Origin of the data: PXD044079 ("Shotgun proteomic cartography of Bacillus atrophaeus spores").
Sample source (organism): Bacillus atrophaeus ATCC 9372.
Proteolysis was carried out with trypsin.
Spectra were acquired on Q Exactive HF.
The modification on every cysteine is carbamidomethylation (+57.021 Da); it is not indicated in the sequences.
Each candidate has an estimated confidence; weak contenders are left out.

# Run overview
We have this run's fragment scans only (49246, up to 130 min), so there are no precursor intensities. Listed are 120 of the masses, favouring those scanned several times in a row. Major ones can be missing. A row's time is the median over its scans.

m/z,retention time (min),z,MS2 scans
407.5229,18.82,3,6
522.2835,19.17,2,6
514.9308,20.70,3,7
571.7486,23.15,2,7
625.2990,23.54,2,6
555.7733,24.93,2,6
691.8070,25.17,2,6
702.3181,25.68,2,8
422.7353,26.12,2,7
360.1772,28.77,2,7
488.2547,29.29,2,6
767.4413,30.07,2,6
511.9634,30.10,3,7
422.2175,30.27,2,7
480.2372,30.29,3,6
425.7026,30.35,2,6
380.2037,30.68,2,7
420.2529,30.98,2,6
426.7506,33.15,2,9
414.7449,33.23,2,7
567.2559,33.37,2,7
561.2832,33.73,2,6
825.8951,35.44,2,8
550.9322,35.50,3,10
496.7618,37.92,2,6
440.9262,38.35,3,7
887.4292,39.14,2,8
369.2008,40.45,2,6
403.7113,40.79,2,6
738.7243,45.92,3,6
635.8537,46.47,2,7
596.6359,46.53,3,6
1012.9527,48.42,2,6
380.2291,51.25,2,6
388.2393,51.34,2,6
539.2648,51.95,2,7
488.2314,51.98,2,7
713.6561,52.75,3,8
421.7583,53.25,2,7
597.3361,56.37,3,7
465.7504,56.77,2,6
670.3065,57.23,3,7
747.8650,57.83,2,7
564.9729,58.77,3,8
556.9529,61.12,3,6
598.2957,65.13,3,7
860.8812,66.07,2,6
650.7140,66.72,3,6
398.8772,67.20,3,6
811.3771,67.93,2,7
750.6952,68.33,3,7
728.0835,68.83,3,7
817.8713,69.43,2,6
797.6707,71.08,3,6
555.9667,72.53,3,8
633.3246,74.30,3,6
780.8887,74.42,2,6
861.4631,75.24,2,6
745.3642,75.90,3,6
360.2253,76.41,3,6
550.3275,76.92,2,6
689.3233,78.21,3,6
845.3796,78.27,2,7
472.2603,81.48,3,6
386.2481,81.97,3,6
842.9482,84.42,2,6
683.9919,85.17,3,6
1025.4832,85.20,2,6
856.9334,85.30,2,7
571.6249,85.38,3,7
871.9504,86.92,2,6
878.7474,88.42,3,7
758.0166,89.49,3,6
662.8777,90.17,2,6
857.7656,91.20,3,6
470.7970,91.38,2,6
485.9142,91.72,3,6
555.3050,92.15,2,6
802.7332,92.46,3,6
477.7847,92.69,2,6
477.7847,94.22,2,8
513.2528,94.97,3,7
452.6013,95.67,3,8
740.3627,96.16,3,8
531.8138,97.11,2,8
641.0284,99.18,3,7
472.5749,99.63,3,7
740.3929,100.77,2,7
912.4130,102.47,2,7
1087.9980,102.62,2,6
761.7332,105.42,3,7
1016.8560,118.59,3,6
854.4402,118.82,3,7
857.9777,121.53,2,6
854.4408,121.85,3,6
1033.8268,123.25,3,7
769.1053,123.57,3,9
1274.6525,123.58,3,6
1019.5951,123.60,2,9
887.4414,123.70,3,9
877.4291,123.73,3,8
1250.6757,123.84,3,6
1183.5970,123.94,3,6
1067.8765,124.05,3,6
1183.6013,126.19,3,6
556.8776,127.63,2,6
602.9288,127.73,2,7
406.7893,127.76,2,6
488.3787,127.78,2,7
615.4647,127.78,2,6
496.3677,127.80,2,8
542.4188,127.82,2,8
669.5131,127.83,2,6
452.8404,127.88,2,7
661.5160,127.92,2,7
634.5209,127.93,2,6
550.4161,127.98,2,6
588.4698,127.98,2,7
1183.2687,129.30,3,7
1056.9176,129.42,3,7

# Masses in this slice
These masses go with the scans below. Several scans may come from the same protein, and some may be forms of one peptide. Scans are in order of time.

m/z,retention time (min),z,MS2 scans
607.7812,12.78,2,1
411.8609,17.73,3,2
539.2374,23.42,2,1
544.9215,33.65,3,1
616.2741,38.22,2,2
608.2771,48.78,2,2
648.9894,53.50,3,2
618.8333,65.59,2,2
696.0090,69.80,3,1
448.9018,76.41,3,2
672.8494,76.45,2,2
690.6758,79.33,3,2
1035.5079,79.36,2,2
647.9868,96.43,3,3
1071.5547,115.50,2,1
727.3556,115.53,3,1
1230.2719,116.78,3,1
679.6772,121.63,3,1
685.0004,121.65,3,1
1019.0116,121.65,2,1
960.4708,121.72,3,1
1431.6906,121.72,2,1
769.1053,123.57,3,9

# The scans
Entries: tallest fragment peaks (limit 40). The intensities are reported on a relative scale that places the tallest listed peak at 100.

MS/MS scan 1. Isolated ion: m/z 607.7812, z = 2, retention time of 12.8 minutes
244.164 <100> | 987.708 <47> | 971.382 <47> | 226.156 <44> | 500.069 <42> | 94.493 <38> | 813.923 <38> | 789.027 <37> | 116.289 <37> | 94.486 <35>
Peak labels:
m/z 226.156: y2-H2O+
m/z 244.164: y2+
m/z 971.382: b8+
First choice: DFDRGENHPK
Conf.: toss-up, 60%
Close rivals: other [toss-up, 40%]
Source protein: 2,3-bisphosphoglycerate-independent phosphoglycerate mutase (gpmI, A0ABN3ZDW6), if the peptide is right

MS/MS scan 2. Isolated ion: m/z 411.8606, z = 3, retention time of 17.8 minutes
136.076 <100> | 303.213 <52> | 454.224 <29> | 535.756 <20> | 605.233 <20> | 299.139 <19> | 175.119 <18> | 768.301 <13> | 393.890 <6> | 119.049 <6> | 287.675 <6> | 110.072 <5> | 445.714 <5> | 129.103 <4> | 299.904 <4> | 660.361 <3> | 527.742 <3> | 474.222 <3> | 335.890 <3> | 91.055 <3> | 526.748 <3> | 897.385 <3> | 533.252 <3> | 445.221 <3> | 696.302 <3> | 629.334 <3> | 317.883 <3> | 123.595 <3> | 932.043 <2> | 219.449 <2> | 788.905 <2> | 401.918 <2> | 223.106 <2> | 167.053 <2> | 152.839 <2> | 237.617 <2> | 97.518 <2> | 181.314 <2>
Peak labels:
m/z 136.076: immonium Y
m/z 175.119: y1+
m/z 287.675: y4++
m/z 299.139: a2+
m/z 303.213: y2+
m/z 445.221: y7-H2O++
m/z 445.714: y7-NH3++
m/z 454.224: y7++
m/z 526.748: y8-H2O++
m/z 535.756: y8++
First choice: YYSMDRDKR
Conf.: near certain, 99%
Source protein: 2,3-bisphosphoglycerate-independent phosphoglycerate mutase (gpmI, A0ABN3ZDW6)

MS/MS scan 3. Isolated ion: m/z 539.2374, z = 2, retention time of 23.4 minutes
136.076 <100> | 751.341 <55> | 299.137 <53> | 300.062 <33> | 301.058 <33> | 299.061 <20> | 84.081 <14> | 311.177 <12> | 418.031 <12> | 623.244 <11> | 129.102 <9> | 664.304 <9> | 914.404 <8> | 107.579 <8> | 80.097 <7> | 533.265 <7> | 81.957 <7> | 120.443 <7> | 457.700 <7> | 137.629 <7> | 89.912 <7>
Peak labels:
m/z 84.081: immonium K-NH3
m/z 129.102: y1-H2O+
m/z 136.076: immonium Y
m/z 299.137: a2+
m/z 457.700: y7++
m/z 533.265: y4+
m/z 664.304: y5+
m/z 751.341: y6+
m/z 914.404: y7+
First choice: YYSMDRDK
Conf.: near certain, 99%
Source protein: 2,3-bisphosphoglycerate-independent phosphoglycerate mutase (gpmI, A0ABN3ZDW6)

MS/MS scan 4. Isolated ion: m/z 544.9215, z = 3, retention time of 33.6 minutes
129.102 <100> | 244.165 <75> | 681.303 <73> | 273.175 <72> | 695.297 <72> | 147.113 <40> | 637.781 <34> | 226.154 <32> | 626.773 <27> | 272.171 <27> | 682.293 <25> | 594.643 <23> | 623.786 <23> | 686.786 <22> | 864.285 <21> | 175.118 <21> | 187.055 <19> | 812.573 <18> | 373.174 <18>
Peak labels:
m/z 129.102: y1-H2O+
m/z 147.113: y1+
m/z 226.154: y2-H2O+
m/z 244.165: y2+
m/z 626.773: b10++
m/z 681.303: b5+
m/z 686.786: b11-NH3++
m/z 695.297: b11++
First choice: DFRDFDRGENHPK
Conf.: very likely, 90%
Source protein: 2,3-bisphosphoglycerate-independent phosphoglycerate mutase (gpmI, A0ABN3ZDW6)

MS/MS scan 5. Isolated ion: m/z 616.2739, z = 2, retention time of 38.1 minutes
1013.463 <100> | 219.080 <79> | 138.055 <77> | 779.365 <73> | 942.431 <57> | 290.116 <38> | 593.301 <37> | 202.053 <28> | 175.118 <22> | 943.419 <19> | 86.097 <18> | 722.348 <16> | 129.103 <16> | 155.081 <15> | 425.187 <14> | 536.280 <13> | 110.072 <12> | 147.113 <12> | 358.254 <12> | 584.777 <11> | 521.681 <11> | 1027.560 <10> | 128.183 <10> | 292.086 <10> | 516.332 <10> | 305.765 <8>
Peak labels:
m/z 155.081: b2-CH4SO+
m/z 175.118: y1+
m/z 219.080: b2+
m/z 290.116: b3+
m/z 536.280: y4+
m/z 593.301: y5+
m/z 722.348: y6+
m/z 779.365: y7+
m/z 942.431: y8+
m/z 1013.463: y9+
First choice: AM[Oxidation]AYGEGPTYR
Conf.: near certain, 99%
Source protein: 2,3-bisphosphoglycerate-independent phosphoglycerate mutase (gpmI, A0ABN3ZDW6)

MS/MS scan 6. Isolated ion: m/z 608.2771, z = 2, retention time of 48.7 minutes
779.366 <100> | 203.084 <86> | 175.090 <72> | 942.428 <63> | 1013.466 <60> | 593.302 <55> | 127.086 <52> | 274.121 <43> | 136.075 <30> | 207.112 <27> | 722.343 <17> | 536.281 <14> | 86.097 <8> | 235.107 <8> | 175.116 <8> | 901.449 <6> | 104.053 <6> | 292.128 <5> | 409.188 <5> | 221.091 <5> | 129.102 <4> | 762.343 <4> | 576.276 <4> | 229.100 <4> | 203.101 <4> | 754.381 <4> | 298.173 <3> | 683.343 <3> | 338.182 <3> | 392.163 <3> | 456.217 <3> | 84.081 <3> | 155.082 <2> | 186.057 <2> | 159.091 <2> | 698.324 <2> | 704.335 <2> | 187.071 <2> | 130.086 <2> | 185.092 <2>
Relative to scan 5, this peptide measures about 15.99 Da lighter. Shared peaks include scan 5's y1+, y4+, y5+, y6+, y7+, y8+ and y9+. Shifted by that mass: scan 5's b2+ to 203.084, b3+ to 274.121.
Peak labels:
m/z 104.053: immonium M
m/z 127.086: int GP-CO
m/z 136.075: immonium Y
m/z 155.082: int GP
m/z 175.090: a2+
m/z 175.116: y1+
m/z 187.071: int GE
m/z 203.084: b2+
m/z 207.112: int AY-CO
m/z 221.091: int YG
m/z 235.107: int AY
m/z 274.121: b3+
m/z 292.128: int AYG
m/z 338.182: y2+
m/z 536.281: y4+
m/z 576.276: y5-NH3+
m/z 593.302: y5+
m/z 704.335: y6-H2O+
m/z 722.343: y6+
m/z 762.343: y7-NH3+
m/z 779.366: y7+
m/z 942.428: y8+
m/z 1013.466: y9+
First choice: AMAYGEGPTYR
Conf.: near certain, 99%
Source protein: 2,3-bisphosphoglycerate-independent phosphoglycerate mutase (gpmI, A0ABN3ZDW6)

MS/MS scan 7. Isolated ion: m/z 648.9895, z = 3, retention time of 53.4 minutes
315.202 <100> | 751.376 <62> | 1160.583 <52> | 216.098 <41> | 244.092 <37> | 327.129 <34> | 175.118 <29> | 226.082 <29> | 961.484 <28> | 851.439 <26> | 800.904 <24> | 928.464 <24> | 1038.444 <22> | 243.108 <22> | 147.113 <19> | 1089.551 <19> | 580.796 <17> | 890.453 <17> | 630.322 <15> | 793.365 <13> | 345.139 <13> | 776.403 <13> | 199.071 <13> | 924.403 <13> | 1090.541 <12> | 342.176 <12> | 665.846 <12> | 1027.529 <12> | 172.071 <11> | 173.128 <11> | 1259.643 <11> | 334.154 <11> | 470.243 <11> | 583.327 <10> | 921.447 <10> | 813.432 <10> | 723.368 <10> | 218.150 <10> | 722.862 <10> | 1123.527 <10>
Peak labels:
m/z 172.071: int GN
m/z 175.118: y1+
m/z 216.098: a2+
m/z 226.082: b2-H2O+
m/z 243.108: int GNA
m/z 244.092: b2+
m/z 327.129: b3-H2O+
m/z 342.176: int VGNA
m/z 345.139: b3+
m/z 580.796: y10++
m/z 630.322: y11++
m/z 665.846: y12++
m/z 722.862: y13++
m/z 723.368: y13++ isotope
m/z 751.376: y14++
m/z 776.403: y6+
m/z 800.904: y15++
m/z 851.439: y16++
m/z 890.453: y7+
m/z 961.484: y8+
m/z 1089.551: y9+
m/z 1160.583: y10+
m/z 1259.643: y11+
First choice: NETVGNAVAQANKPNFDR
Conf.: near certain, 99%
Source protein: 2,3-bisphosphoglycerate-independent phosphoglycerate mutase (gpmI, A0ABN3ZDW6)

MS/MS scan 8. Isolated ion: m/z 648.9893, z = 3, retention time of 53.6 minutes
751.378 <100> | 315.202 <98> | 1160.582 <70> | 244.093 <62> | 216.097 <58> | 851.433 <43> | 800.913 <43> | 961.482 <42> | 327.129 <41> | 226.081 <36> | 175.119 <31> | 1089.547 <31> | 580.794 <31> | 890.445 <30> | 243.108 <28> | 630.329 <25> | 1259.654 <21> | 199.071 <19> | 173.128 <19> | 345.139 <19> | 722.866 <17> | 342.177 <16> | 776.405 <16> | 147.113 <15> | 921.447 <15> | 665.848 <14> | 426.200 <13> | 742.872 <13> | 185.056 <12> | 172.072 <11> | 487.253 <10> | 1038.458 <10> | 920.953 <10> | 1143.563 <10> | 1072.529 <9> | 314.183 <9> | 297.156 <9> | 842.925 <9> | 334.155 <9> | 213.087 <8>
The same precursor as scan 7 and at about the same time. Shared peaks include that scan's y10++, y11+, y11++, y12++, y13++, y14++, y15++ and y16++.
Peak labels:
m/z 172.072: int GN
m/z 175.119: y1+
m/z 216.097: a2+
m/z 226.081: b2-H2O+
m/z 243.108: int GNA
m/z 244.093: b2+
m/z 314.183: int ANK
m/z 327.129: b3-H2O+
m/z 342.177: int VGNA
m/z 345.139: b3+
m/z 426.200: b4-H2O+
m/z 580.794: y10++
m/z 630.329: y11++
m/z 665.848: y12++
m/z 722.866: y13++
m/z 742.872: y14-NH3++
m/z 751.378: y14++
m/z 776.405: y6+
m/z 800.913: y15++
m/z 842.925: y16-NH3++
m/z 851.433: y16++
m/z 890.445: y7+
m/z 961.482: y8+
m/z 1072.529: y9-NH3+
m/z 1089.547: y9+
m/z 1143.563: y10-NH3+
m/z 1160.582: y10+
m/z 1259.654: y11+
First choice: NETVGNAVAQANKPNFDR
Conf.: near certain, 99%
Source protein: 2,3-bisphosphoglycerate-independent phosphoglycerate mutase (gpmI, A0ABN3ZDW6)

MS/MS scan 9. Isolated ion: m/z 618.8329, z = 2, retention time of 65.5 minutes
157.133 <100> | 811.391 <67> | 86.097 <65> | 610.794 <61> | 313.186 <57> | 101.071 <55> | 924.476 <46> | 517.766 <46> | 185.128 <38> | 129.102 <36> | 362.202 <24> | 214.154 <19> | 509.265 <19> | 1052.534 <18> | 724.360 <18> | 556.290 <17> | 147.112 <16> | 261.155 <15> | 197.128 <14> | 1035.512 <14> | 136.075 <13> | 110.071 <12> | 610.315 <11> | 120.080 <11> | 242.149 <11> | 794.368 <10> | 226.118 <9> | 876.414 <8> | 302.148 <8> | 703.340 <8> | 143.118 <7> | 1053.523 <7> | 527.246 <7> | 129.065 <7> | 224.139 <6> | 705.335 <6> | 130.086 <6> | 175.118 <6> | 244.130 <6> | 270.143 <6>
Peak labels:
m/z 86.097: immonium L/I
m/z 101.071: immonium Q
m/z 120.080: immonium F
m/z 129.102: y1-H2O+
m/z 130.086: y1-NH3+
m/z 147.112: y1+
m/z 157.133: a2+
m/z 185.128: b2+
m/z 214.154: int IQ-CO
m/z 242.149: int IQ
m/z 244.130: y2-NH3+
m/z 261.155: y2+
m/z 313.186: b3+
m/z 362.202: y3+
m/z 509.265: y4+
m/z 517.766: y9-H2O++
m/z 610.315: y5+
m/z 724.360: y6+
m/z 794.368: y7-NH3+
m/z 811.391: y7+
m/z 924.476: y8+
m/z 1035.512: y9-NH3+
m/z 1052.534: y9+
First choice: AIQISNTFTNK
Conf.: near certain, 99%
Source protein: 2,3-bisphosphoglycerate-independent phosphoglycerate mutase (gpmI, A0ABN3ZDW6)

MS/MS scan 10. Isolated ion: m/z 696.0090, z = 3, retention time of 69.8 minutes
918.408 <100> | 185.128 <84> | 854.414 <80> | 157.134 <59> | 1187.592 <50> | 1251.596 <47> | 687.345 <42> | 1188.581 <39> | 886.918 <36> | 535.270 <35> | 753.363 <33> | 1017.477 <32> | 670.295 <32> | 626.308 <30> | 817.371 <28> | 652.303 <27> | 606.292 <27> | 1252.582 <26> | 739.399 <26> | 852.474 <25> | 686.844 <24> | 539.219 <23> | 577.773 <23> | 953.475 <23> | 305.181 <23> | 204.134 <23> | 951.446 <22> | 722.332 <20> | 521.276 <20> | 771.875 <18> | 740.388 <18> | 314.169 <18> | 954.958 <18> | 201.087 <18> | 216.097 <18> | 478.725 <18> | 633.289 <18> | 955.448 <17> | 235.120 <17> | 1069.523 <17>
Peak labels:
m/z 157.134: a2+
m/z 185.128: b2+
m/z 201.087: int AE
m/z 235.120: int PH
m/z 314.169: b3+
m/z 535.270: b9++
m/z 577.773: y10++
m/z 626.308: y11++
m/z 670.295: y6+
m/z 753.363: y7-CH4SO+
m/z 771.875: y13++
m/z 817.371: y7+
m/z 854.414: y8-CH4SO+
m/z 886.918: y15++
m/z 918.408: y8+
m/z 951.446: y16++
m/z 953.475: y9-CH4SO+
m/z 1017.477: y9+
m/z 1069.523: b9+
m/z 1187.592: y11-CH4SO+
m/z 1251.596: y11+
First choice: IAETEKYPHVTFFM[Oxidation]SGGR
Conf.: near certain, 99%
Source protein: 2,3-bisphosphoglycerate-independent phosphoglycerate mutase (gpmI, A0ABN3ZDW6)

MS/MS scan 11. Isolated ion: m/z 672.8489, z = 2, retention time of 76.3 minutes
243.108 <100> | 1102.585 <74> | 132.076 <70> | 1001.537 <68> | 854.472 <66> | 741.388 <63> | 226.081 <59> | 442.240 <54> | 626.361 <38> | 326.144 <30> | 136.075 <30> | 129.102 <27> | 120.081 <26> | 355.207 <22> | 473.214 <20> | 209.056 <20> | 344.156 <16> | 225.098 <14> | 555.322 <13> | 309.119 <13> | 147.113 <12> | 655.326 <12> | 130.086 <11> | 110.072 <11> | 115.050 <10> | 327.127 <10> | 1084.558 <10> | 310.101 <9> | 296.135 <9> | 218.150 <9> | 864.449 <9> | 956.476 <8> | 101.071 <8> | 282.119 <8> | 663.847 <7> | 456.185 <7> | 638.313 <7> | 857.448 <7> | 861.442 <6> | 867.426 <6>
Peak labels:
m/z 101.071: immonium Q
m/z 110.072: immonium H
m/z 120.081: immonium F
m/z 129.102: y1-H2O+
m/z 130.086: y1-NH3+
m/z 147.113: y1+
m/z 218.150: y2+
m/z 225.098: b2-H2O+
m/z 226.081: b2-NH3+
m/z 243.108: b2+
m/z 296.135: int SHA
m/z 326.144: b3-H2O+
m/z 327.127: b3-NH3+
m/z 344.156: b3+
m/z 355.207: y3+
m/z 442.240: y4+
m/z 473.214: b4-H2O+
m/z 555.322: y5+
m/z 626.361: y6+
m/z 663.847: p-H2O++
m/z 741.388: y7+
m/z 854.472: y8+
m/z 1001.537: y9+
m/z 1102.585: y10+
First choice: NQTFLDAISHAK
Conf.: near certain, 99%
Source protein: 2,3-bisphosphoglycerate-independent phosphoglycerate mutase (gpmI, A0ABN3ZDW6)

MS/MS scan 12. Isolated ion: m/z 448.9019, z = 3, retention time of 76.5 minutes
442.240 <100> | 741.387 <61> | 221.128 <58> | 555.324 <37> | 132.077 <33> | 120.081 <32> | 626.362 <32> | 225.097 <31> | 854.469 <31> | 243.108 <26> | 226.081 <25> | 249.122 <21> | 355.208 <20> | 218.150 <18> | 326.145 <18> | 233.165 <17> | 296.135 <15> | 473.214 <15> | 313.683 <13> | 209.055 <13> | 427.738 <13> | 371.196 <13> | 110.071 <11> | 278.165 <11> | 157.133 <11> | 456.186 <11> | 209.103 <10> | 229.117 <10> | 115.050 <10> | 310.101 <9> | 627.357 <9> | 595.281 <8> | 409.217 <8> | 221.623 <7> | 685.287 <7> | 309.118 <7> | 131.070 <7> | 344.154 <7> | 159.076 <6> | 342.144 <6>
Same neutral mass as scan 11, in a different charge state and at about the same time. Shared peaks include that scan's b3+, y2+, y3+, y4+, y5+, y6+, y7+ and y8+.
Peak labels:
m/z 110.071: immonium H
m/z 120.081: immonium F
m/z 209.103: int HA
m/z 218.150: y2+
m/z 221.128: int TF-CO
m/z 221.623: y4++
m/z 225.097: b2-H2O+
m/z 226.081: b2-NH3+
m/z 229.117: int LD
m/z 243.108: b2+
m/z 249.122: int TF
m/z 278.165: y5++
m/z 296.135: int SHA
m/z 313.683: y6++
m/z 326.145: b3-H2O+
m/z 344.154: b3+
m/z 355.208: y3+
m/z 371.196: y7++
m/z 409.217: int AISH
m/z 427.738: y8++
m/z 442.240: y4+
m/z 473.214: b4-H2O+
m/z 555.324: y5+
m/z 626.362: y6+
m/z 741.387: y7+
m/z 854.469: y8+
First choice: NQTFLDAISHAK
Conf.: near certain, 99%
Source protein: 2,3-bisphosphoglycerate-independent phosphoglycerate mutase (gpmI, A0ABN3ZDW6)

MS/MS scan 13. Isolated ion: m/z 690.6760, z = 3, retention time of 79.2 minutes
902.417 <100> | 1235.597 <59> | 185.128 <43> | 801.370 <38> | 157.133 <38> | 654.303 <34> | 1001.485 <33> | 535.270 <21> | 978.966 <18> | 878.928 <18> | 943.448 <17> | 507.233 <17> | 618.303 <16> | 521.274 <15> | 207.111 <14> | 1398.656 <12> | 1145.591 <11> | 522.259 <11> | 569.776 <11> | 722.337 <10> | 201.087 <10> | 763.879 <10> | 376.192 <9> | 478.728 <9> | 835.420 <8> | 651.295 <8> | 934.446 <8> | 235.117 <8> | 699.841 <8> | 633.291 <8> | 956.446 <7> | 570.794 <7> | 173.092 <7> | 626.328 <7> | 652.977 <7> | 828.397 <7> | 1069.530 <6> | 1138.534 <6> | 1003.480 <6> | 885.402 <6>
Relative to scan 10, this peptide measures about 16.00 Da lighter. The peaks in common include that scan's b2+, b9+ and b9++. Moved by the same mass, divided by the ion's charge: scan 10's y6+ to 654.303, y7+ to 801.370, y8+ to 902.417, y9+ to 1001.485, y10++ to 569.776.
Peak labels:
m/z 157.133: a2+
m/z 173.092: int AE-CO
m/z 185.128: b2+
m/z 201.087: int AE
m/z 235.117: int PH
m/z 376.192: y4+
m/z 507.233: y5+
m/z 522.259: int TEKY
m/z 535.270: b9++
m/z 569.776: y10++
m/z 618.303: y11++
m/z 626.328: b11-H2O++
m/z 652.977: y17+++
m/z 654.303: y6+
m/z 699.841: y12++
m/z 763.879: y13++
m/z 801.370: y7+
m/z 828.397: y14++
m/z 835.420: b7+
m/z 878.928: y15++
m/z 902.417: y8+
m/z 934.446: y16-H2O++
m/z 943.448: y16++
m/z 978.966: y17++
m/z 1001.485: y9+
m/z 1069.530: b9+
m/z 1138.534: y10+
m/z 1235.597: y11+
m/z 1398.656: y12+
First choice: IAETEKYPHVTFFMSGGR
Conf.: near certain, 99%
Source protein: 2,3-bisphosphoglycerate-independent phosphoglycerate mutase (gpmI, A0ABN3ZDW6)

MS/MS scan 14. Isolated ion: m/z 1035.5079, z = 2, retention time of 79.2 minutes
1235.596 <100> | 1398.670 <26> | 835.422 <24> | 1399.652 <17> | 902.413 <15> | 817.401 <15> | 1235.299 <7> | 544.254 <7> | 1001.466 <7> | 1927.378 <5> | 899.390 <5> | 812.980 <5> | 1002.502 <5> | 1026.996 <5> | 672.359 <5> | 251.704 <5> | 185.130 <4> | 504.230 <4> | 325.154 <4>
The same neutral mass as scan 13, at another charge and at about the same time. The peaks in common include that scan's b2+, b7+, y8+, y11+ and y12+.
Peak labels:
m/z 185.130: b2+
m/z 544.254: b5+
m/z 672.359: b6+
m/z 817.401: b7-H2O+
m/z 835.422: b7+
m/z 902.413: y8+
m/z 1026.996: p-NH3++
m/z 1235.596: y11+
m/z 1398.670: y12+
First choice: IAETEKYPHVTFFMSGGR
Conf.: very likely, 90%
Source protein: 2,3-bisphosphoglycerate-independent phosphoglycerate mutase (gpmI, A0ABN3ZDW6)

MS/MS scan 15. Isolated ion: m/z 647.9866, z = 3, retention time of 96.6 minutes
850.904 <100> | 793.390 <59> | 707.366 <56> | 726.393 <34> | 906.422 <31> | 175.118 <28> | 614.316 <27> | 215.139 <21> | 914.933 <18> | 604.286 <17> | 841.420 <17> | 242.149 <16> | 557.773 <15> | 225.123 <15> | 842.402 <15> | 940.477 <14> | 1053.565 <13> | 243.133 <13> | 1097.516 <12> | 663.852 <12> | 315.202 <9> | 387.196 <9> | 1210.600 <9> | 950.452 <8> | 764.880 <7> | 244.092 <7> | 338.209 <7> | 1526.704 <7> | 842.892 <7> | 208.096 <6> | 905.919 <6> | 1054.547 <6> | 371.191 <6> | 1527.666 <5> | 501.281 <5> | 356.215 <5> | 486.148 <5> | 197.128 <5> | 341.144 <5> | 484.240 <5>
Peak labels:
m/z 175.118: y1+
m/z 225.123: b2-NH3+
m/z 242.149: b2+
m/z 244.092: int QD
m/z 387.196: y3+
m/z 484.240: y7++
m/z 557.773: y8++
m/z 614.316: y9++
m/z 663.852: y10++
m/z 707.366: y11++
m/z 764.880: y12++
m/z 793.390: y13++
m/z 850.904: y14++
m/z 905.919: y15-H2O++
m/z 906.422: y15-NH3++
m/z 914.933: y15++
m/z 950.452: y7-NH3+
m/z 1097.516: y8-NH3+
m/z 1210.600: y9-NH3+
First choice: IQDGDSVIFYNFRPDR
Conf.: near certain, 99%
Source protein: 2,3-bisphosphoglycerate-independent phosphoglycerate mutase (gpmI, A0ABN3ZDW6)
Probably mixed in: EILVDPQWPAK/2 at m/z 648.35, with b2+ 243.133, y3+ 315.202, b3+ 356.215, y4+ 501.281, y6+ 726.393, y7+ 841.420, y9+ 1053.565

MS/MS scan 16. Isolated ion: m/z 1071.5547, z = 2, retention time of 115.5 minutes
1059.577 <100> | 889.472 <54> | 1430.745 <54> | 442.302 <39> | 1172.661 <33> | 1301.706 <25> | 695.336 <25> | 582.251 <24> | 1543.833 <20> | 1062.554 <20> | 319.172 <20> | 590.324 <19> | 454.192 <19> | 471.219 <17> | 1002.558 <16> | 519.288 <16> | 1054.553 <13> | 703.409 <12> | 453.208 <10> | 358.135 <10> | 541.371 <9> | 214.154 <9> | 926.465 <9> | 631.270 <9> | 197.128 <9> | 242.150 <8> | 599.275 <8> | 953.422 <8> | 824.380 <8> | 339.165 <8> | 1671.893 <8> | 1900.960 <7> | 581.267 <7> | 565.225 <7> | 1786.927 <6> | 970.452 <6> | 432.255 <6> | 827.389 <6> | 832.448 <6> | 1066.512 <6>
Peak labels:
m/z 214.154: a2+
m/z 242.150: b2+
m/z 319.172: y3+
m/z 339.165: b3-NH3+
m/z 358.135: int NDQ
m/z 432.255: y4+
m/z 453.208: b4-H2O+
m/z 454.192: b4-NH3+
m/z 471.219: b4+
m/z 519.288: y5+
m/z 581.267: b5-H2O+
m/z 582.251: b5-NH3+
m/z 590.324: y6+
m/z 599.275: b5+
m/z 695.336: b6-NH3+
m/z 703.409: y7+
m/z 824.380: b7-NH3+
m/z 832.448: y8+
m/z 889.472: y9+
m/z 953.422: b8-NH3+
m/z 970.452: b8+
m/z 1002.558: y10+
m/z 1059.577: y11+
m/z 1062.554: p-H2O++
m/z 1066.512: b9-NH3+
m/z 1172.661: y12+
m/z 1301.706: y13+
m/z 1430.745: y14+
m/z 1543.833: y15+
m/z 1671.893: y16+
m/z 1786.927: y17+
m/z 1900.960: y18+
First choice: QLNDQIEEIGIGEIASISGR
Conf.: near certain, 99%
Source protein: 2,3-bisphosphoglycerate-independent phosphoglycerate mutase (gpmI, A0ABN3ZDW6)

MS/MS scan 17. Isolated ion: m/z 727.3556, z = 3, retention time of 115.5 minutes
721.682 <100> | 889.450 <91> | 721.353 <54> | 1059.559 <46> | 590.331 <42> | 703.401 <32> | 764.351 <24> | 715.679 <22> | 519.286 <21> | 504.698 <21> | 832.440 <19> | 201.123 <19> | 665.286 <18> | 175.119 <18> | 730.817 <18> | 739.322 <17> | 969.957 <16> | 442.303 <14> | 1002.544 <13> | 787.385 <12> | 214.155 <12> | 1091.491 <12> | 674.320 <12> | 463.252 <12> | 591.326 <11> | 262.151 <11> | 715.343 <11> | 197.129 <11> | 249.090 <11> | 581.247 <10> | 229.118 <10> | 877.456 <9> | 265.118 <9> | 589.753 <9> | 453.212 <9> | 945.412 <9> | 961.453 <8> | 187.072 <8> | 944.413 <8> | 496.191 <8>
Peak labels:
m/z 175.119: y1+
m/z 187.072: int GE
m/z 201.123: int SI
m/z 214.155: a2+
m/z 453.212: b4-H2O+
m/z 519.286: y5+
m/z 590.331: y6+
m/z 703.401: y7+
m/z 721.353: p-H2O+++
m/z 721.682: p-NH3+++
m/z 832.440: y8+
m/z 889.450: y9+
m/z 961.453: y18-NH3++
m/z 969.957: y18++
m/z 1002.544: y10+
m/z 1059.559: y11+
First choice: QLNDQIEEIGIGEIASISGR plus a calcium ion in place of two protons (+37.947 Da), site not determined
Conf.: toss-up, 40%
Close rivals: other [toss-up, 60%]
Source protein: 2,3-bisphosphoglycerate-independent phosphoglycerate mutase (gpmI, A0ABN3ZDW6), if the peptide is right

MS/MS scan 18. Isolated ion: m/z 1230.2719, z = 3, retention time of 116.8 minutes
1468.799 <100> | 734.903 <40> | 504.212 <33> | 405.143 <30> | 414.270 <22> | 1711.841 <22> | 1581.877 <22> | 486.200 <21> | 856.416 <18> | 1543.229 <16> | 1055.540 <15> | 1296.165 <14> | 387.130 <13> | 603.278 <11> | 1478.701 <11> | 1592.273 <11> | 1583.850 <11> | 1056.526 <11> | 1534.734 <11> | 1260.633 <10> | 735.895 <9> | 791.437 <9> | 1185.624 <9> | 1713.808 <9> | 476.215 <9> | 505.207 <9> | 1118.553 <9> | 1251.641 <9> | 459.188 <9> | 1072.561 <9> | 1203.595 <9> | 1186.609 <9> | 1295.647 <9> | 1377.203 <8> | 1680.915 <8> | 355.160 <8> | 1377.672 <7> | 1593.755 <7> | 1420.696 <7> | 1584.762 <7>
Peak labels:
m/z 387.130: b4-H2O+
m/z 405.143: b4+
m/z 414.270: y4+
m/z 476.215: a5+
m/z 486.200: b5-H2O+
m/z 504.212: b5+
m/z 603.278: b6+
m/z 734.903: y14++
m/z 791.437: y15++
m/z 1055.540: y10-NH3+
m/z 1072.561: y10+
m/z 1251.641: y23-H2O++
m/z 1260.633: y23++
m/z 1296.165: y24++
m/z 1377.672: y25++
m/z 1468.799: y14+
m/z 1478.701: y27++
m/z 1534.734: y28-NH3++
m/z 1543.229: y28++
m/z 1581.877: y15+
First choice: SAMDVVEDSYAN[Deamidated]GIYDEFVIPSVITKENGEPVAK as its M+1 isotope
Conf.: likely, 70%
Close rivals: SAMDVVEDSYANGIYDEFVIPSVITKENGEPVAK as its M+2 isotope [long shot, 20%]
A deamidated peptide is hard to tell from a heavier isotope of the unmodified one.
Source protein: 2,3-bisphosphoglycerate-independent phosphoglycerate mutase (gpmI, A0ABN3ZDW6)

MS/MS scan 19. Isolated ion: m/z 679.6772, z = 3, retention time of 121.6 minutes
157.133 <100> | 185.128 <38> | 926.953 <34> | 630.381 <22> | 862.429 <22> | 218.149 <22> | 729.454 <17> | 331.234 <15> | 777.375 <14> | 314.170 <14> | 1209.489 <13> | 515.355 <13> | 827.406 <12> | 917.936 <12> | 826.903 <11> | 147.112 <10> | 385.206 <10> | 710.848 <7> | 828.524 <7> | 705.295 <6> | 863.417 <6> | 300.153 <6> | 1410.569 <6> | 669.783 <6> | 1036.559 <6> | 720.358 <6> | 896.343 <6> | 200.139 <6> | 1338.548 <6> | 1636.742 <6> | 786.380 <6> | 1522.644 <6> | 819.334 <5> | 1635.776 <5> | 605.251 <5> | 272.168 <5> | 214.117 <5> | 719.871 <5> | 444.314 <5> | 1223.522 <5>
Peak labels:
m/z 147.112: y1+
m/z 157.133: a2+
m/z 185.128: b2+
m/z 200.139: y2-H2O+
m/z 218.149: y2+
m/z 300.153: int EAV
m/z 314.170: b3+
m/z 331.234: y3+
m/z 385.206: b4+
m/z 444.314: y4+
m/z 515.355: y5+
m/z 630.381: y6+
m/z 710.848: y13-H2O++
m/z 719.871: y13++
m/z 729.454: y7+
m/z 777.375: y14++
m/z 826.903: y15++
m/z 827.406: y15++ isotope
m/z 828.524: y8+
m/z 862.429: y16++
m/z 917.936: y17-H2O++
m/z 926.953: y17++
m/z 1036.559: y10+
m/z 1209.489: b11+
m/z 1522.644: b14+
m/z 1635.776: y15-NH3+
First choice: AIEAVDECLGEVVDAIIAK + a sodium ion in place of a proton (+21.982 Da) (site open)
Conf.: very likely, 90%
Source protein: 2,3-bisphosphoglycerate-independent phosphoglycerate mutase (gpmI, A0ABN3ZDW6)

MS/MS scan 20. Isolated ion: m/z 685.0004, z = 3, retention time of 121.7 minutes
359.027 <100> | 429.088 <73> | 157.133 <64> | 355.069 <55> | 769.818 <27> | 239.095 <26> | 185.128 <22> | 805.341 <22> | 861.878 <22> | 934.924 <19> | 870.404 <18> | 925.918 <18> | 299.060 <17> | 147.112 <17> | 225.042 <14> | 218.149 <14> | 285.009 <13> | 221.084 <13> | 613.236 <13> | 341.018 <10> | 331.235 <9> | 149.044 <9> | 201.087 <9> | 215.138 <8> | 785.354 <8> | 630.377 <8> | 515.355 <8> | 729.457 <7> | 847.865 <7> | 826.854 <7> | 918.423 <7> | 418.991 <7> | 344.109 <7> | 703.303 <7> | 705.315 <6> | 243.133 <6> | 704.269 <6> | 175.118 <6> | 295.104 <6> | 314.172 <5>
Relative to scan 19, this peptide measures about 15.97 Da heavier. Recurring here: that scan's b2+, b3+, y1+, y2+, y3+, y5+, y6+ and y7+. Shifted by that mass, divided by the ion's charge: scan 19's y14++ to 785.354, y16++ to 870.404, y17++ to 934.924.
Peak labels:
m/z 147.112: y1+
m/z 157.133: a2+
m/z 185.128: b2+
m/z 218.149: y2+
m/z 314.172: b3+
m/z 331.235: y3+
m/z 515.355: y5+
m/z 630.377: y6+
m/z 729.457: y7+
m/z 785.354: y14++
m/z 870.404: y16++
m/z 925.918: y17-H2O++
m/z 934.924: y17++
First choice: AIEAVDECLGEVVDAIIAK with a calcium ion in place of two protons (+37.947 Da) (unlocalised)
Conf.: very likely, 90%
Source protein: 2,3-bisphosphoglycerate-independent phosphoglycerate mutase (gpmI, A0ABN3ZDW6)

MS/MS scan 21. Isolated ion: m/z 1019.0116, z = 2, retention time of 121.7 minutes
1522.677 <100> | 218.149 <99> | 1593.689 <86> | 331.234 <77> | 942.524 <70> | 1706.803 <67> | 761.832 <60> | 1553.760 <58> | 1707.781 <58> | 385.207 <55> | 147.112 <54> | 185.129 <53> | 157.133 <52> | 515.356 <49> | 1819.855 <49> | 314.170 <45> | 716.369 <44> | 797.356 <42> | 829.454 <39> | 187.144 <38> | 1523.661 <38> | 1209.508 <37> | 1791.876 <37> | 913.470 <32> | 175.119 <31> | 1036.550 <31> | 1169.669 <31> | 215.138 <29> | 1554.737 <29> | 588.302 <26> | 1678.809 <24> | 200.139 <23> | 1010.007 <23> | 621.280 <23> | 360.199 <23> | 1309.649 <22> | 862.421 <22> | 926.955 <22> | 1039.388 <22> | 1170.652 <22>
Same neutral mass as scan 19, in a different charge state and at about the same time. A modification may sit on another residue here, which would move the fragments between the two sites. The peaks in common include that scan's b11+, b14+, y1+, y2+, y3+, y5+, y16++ and y17++.
Peak labels:
m/z 147.112: y1+
m/z 157.133: a2+
m/z 185.129: b2+
m/z 200.139: y2-H2O+
m/z 218.149: y2+
m/z 314.170: b3+
m/z 331.234: y3+
m/z 385.207: b4+
m/z 515.356: y5+
m/z 621.280: b6+
m/z 862.421: y16++
m/z 926.955: y17++
m/z 1010.007: p-H2O++
m/z 1209.508: b11+
m/z 1522.677: b14+
m/z 1553.760: y14+
m/z 1593.689: b15+
m/z 1706.803: b16+
m/z 1791.876: a17+
m/z 1819.855: b17+
First choice: AIEAVDECLGEVVDAIIAK with a sodium ion in place of a proton (+21.982 Da) (unlocalised)
Conf.: very likely, 90%
Source protein: 2,3-bisphosphoglycerate-independent phosphoglycerate mutase (gpmI, A0ABN3ZDW6)

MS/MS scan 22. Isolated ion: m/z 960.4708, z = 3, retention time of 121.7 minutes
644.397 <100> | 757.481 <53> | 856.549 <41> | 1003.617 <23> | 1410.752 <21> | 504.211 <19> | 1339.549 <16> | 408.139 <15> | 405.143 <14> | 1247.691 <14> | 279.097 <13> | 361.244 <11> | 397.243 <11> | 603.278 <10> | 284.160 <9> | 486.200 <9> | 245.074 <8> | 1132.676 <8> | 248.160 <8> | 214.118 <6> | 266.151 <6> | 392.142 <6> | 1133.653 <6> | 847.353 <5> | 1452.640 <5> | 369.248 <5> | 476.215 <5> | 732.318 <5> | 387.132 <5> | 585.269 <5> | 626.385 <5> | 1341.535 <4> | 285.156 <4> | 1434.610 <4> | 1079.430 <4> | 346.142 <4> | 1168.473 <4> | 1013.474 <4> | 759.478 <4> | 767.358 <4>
Peak labels:
m/z 245.074: int ED
m/z 248.160: y2+
m/z 266.151: int PSV-H2O
m/z 279.097: int YD
m/z 284.160: int PSV
m/z 285.156: int NGI
m/z 361.244: y3+
m/z 392.142: int DEF
m/z 397.243: int VIPS
m/z 408.139: int YDE
m/z 626.385: y6-H2O+
m/z 644.397: y6+
m/z 757.481: y7+
m/z 856.549: y8+
m/z 1003.617: y9+
m/z 1247.691: y11+
m/z 1410.752: y12+
First choice: SAM[Oxidation]DVVEDSYANGIYDEFVIPSVITK as its M+1 isotope
Conf.: likely, 75%
Close rivals: SAM[Oxidation]DVVEDSYAN[Deamidated]GIYDEFVIPSVITK [long shot, 15%]
A deamidated peptide is hard to tell from a heavier isotope of the unmodified one.
Source protein: 2,3-bisphosphoglycerate-independent phosphoglycerate mutase (gpmI, A0ABN3ZDW6)

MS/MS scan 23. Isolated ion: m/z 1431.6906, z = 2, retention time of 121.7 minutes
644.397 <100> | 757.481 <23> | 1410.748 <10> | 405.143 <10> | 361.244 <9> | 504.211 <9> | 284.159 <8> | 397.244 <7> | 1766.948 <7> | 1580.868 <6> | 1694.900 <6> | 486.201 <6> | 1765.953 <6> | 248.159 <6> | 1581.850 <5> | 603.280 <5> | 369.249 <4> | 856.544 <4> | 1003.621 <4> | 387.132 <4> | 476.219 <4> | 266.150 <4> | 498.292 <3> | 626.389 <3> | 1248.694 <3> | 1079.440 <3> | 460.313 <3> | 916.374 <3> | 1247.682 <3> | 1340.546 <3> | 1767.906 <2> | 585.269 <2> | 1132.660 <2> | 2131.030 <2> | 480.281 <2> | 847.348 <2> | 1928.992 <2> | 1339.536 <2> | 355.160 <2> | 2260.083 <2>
Peak labels:
m/z 248.159: y2+
m/z 266.150: int PSV-H2O
m/z 284.159: int PSV
m/z 361.244: y3+
m/z 387.132: b4-H2O+
m/z 397.244: int VIPS
m/z 405.143: b4+
m/z 460.313: y4+
m/z 476.219: a5+
m/z 486.201: b5-H2O+
m/z 498.292: int PSVIT
m/z 504.211: b5+
m/z 585.269: b6-H2O+
m/z 603.280: b6+
m/z 626.389: y6-H2O+
m/z 644.397: y6+
m/z 757.481: y7+
m/z 847.348: b8+
m/z 856.544: y8+
m/z 916.374: b9-H2O+
m/z 1003.621: y9+
m/z 1079.440: b10-H2O+
m/z 1132.660: y10+
m/z 1247.682: y11+
m/z 1248.694: y11+ isotope
m/z 1339.536: b13+
m/z 1340.546: b13+ isotope
m/z 1410.748: y12+
m/z 1580.868: y14+
m/z 1694.900: y15+
m/z 1765.953: y16+
m/z 1766.948: y16+ isotope
m/z 1928.992: y17+
m/z 2131.030: y19+
m/z 2260.083: y20+
First choice: SAMDVVEDSYANGIYDEFVIPSVITK
Conf.: near certain, 99%
Source protein: 2,3-bisphosphoglycerate-independent phosphoglycerate mutase (gpmI, A0ABN3ZDW6)

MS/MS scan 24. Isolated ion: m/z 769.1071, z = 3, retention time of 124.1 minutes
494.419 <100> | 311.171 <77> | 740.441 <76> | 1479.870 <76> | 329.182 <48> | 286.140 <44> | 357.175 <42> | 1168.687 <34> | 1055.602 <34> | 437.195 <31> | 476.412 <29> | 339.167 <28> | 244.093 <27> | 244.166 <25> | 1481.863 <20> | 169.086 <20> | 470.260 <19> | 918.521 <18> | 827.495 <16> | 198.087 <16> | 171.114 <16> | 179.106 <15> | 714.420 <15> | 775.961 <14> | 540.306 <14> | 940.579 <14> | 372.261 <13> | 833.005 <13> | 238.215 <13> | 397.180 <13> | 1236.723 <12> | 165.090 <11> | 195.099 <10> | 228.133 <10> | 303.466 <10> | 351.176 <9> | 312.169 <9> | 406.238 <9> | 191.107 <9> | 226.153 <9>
Peak labels:
m/z 226.153: y2-H2O+
m/z 228.133: int LN
m/z 244.093: b3+
m/z 244.166: y2+
m/z 286.140: int LGD
m/z 329.182: a4+
m/z 339.167: b4-H2O+
m/z 357.175: b4+
m/z 372.261: y3+
m/z 470.260: b5+
m/z 714.420: y6+
m/z 740.441: y13++
m/z 775.961: y14++
m/z 827.495: y7+
m/z 918.521: y17++
m/z 940.579: y8+
m/z 1055.602: y9+
m/z 1168.687: y10+
m/z 1479.870: y13+
First choice: EGGILGDLAPTLLDLLNVEKPK
Conf.: near certain, 99%
Source protein: 2,3-bisphosphoglycerate-independent phosphoglycerate mutase (gpmI, A0ABN3ZDW6)

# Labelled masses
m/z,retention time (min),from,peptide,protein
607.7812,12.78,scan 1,DFDRGENHPK (uncertain),"gpmI, if the peptide is right"
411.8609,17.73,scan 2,YYSMDRDKR,gpmI
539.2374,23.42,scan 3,YYSMDRDK,gpmI
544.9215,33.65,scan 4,DFRDFDRGENHPK,gpmI
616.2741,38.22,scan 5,AM[Oxidation]AYGEGPTYR,gpmI
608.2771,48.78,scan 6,AMAYGEGPTYR,gpmI
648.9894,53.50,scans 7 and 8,NETVGNAVAQANKPNFDR,gpmI
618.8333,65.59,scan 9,AIQISNTFTNK,gpmI
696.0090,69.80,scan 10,IAETEKYPHVTFFM[Oxidation]SGGR,gpmI
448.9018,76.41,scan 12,NQTFLDAISHAK,gpmI
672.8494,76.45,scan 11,NQTFLDAISHAK,gpmI
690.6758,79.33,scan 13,IAETEKYPHVTFFMSGGR,gpmI
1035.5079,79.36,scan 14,IAETEKYPHVTFFMSGGR,gpmI
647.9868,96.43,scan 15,IQDGDSVIFYNFRPDR,gpmI
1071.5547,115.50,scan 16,QLNDQIEEIGIGEIASISGR,gpmI
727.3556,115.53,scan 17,QLNDQIEEIGIGEIASISGR with a calcium ion in place of two protons (+37.947 Da) (unlocalised) (only a guess),"gpmI, if the peptide is right"
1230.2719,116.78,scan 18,SAMDVVEDSYAN[Deamidated]GIYDEFVIPSVITKENGEPVAK as its M+1 isotope (uncertain),gpmI
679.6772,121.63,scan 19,AIEAVDECLGEVVDAIIAK with a sodium ion in place of a proton (+21.982 Da); the site is not settled,gpmI
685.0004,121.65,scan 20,AIEAVDECLGEVVDAIIAK with a calcium ion in place of two protons (+37.947 Da); the site is not settled,gpmI
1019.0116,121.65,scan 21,AIEAVDECLGEVVDAIIAK + a sodium ion in place of a proton (+21.982 Da) (site open),gpmI
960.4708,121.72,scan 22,SAM[Oxidation]DVVEDSYANGIYDEFVIPSVITK as its M+1 isotope (uncertain),gpmI
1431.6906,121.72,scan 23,SAMDVVEDSYANGIYDEFVIPSVITK,gpmI
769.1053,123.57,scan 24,EGGILGDLAPTLLDLLNVEKPK,gpmI

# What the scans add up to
- Scans 2, 3, 4, 5, 6, 7, 8, 9, 10, 11, 12, 13, 14, 15, 16, 18, 19, 20, 21, 22, 23 and 24: 14 peptides of 2,3-bisphosphoglycerate-independent phosphoglycerate mutase (gpmI, A0ABN3ZDW6). These scans cover residues 18-35, 94-105, 166-194, 204-288, 331-348, 417-435 and 480-501 of its 511 residues. Scans 1 and 17 may belong here too.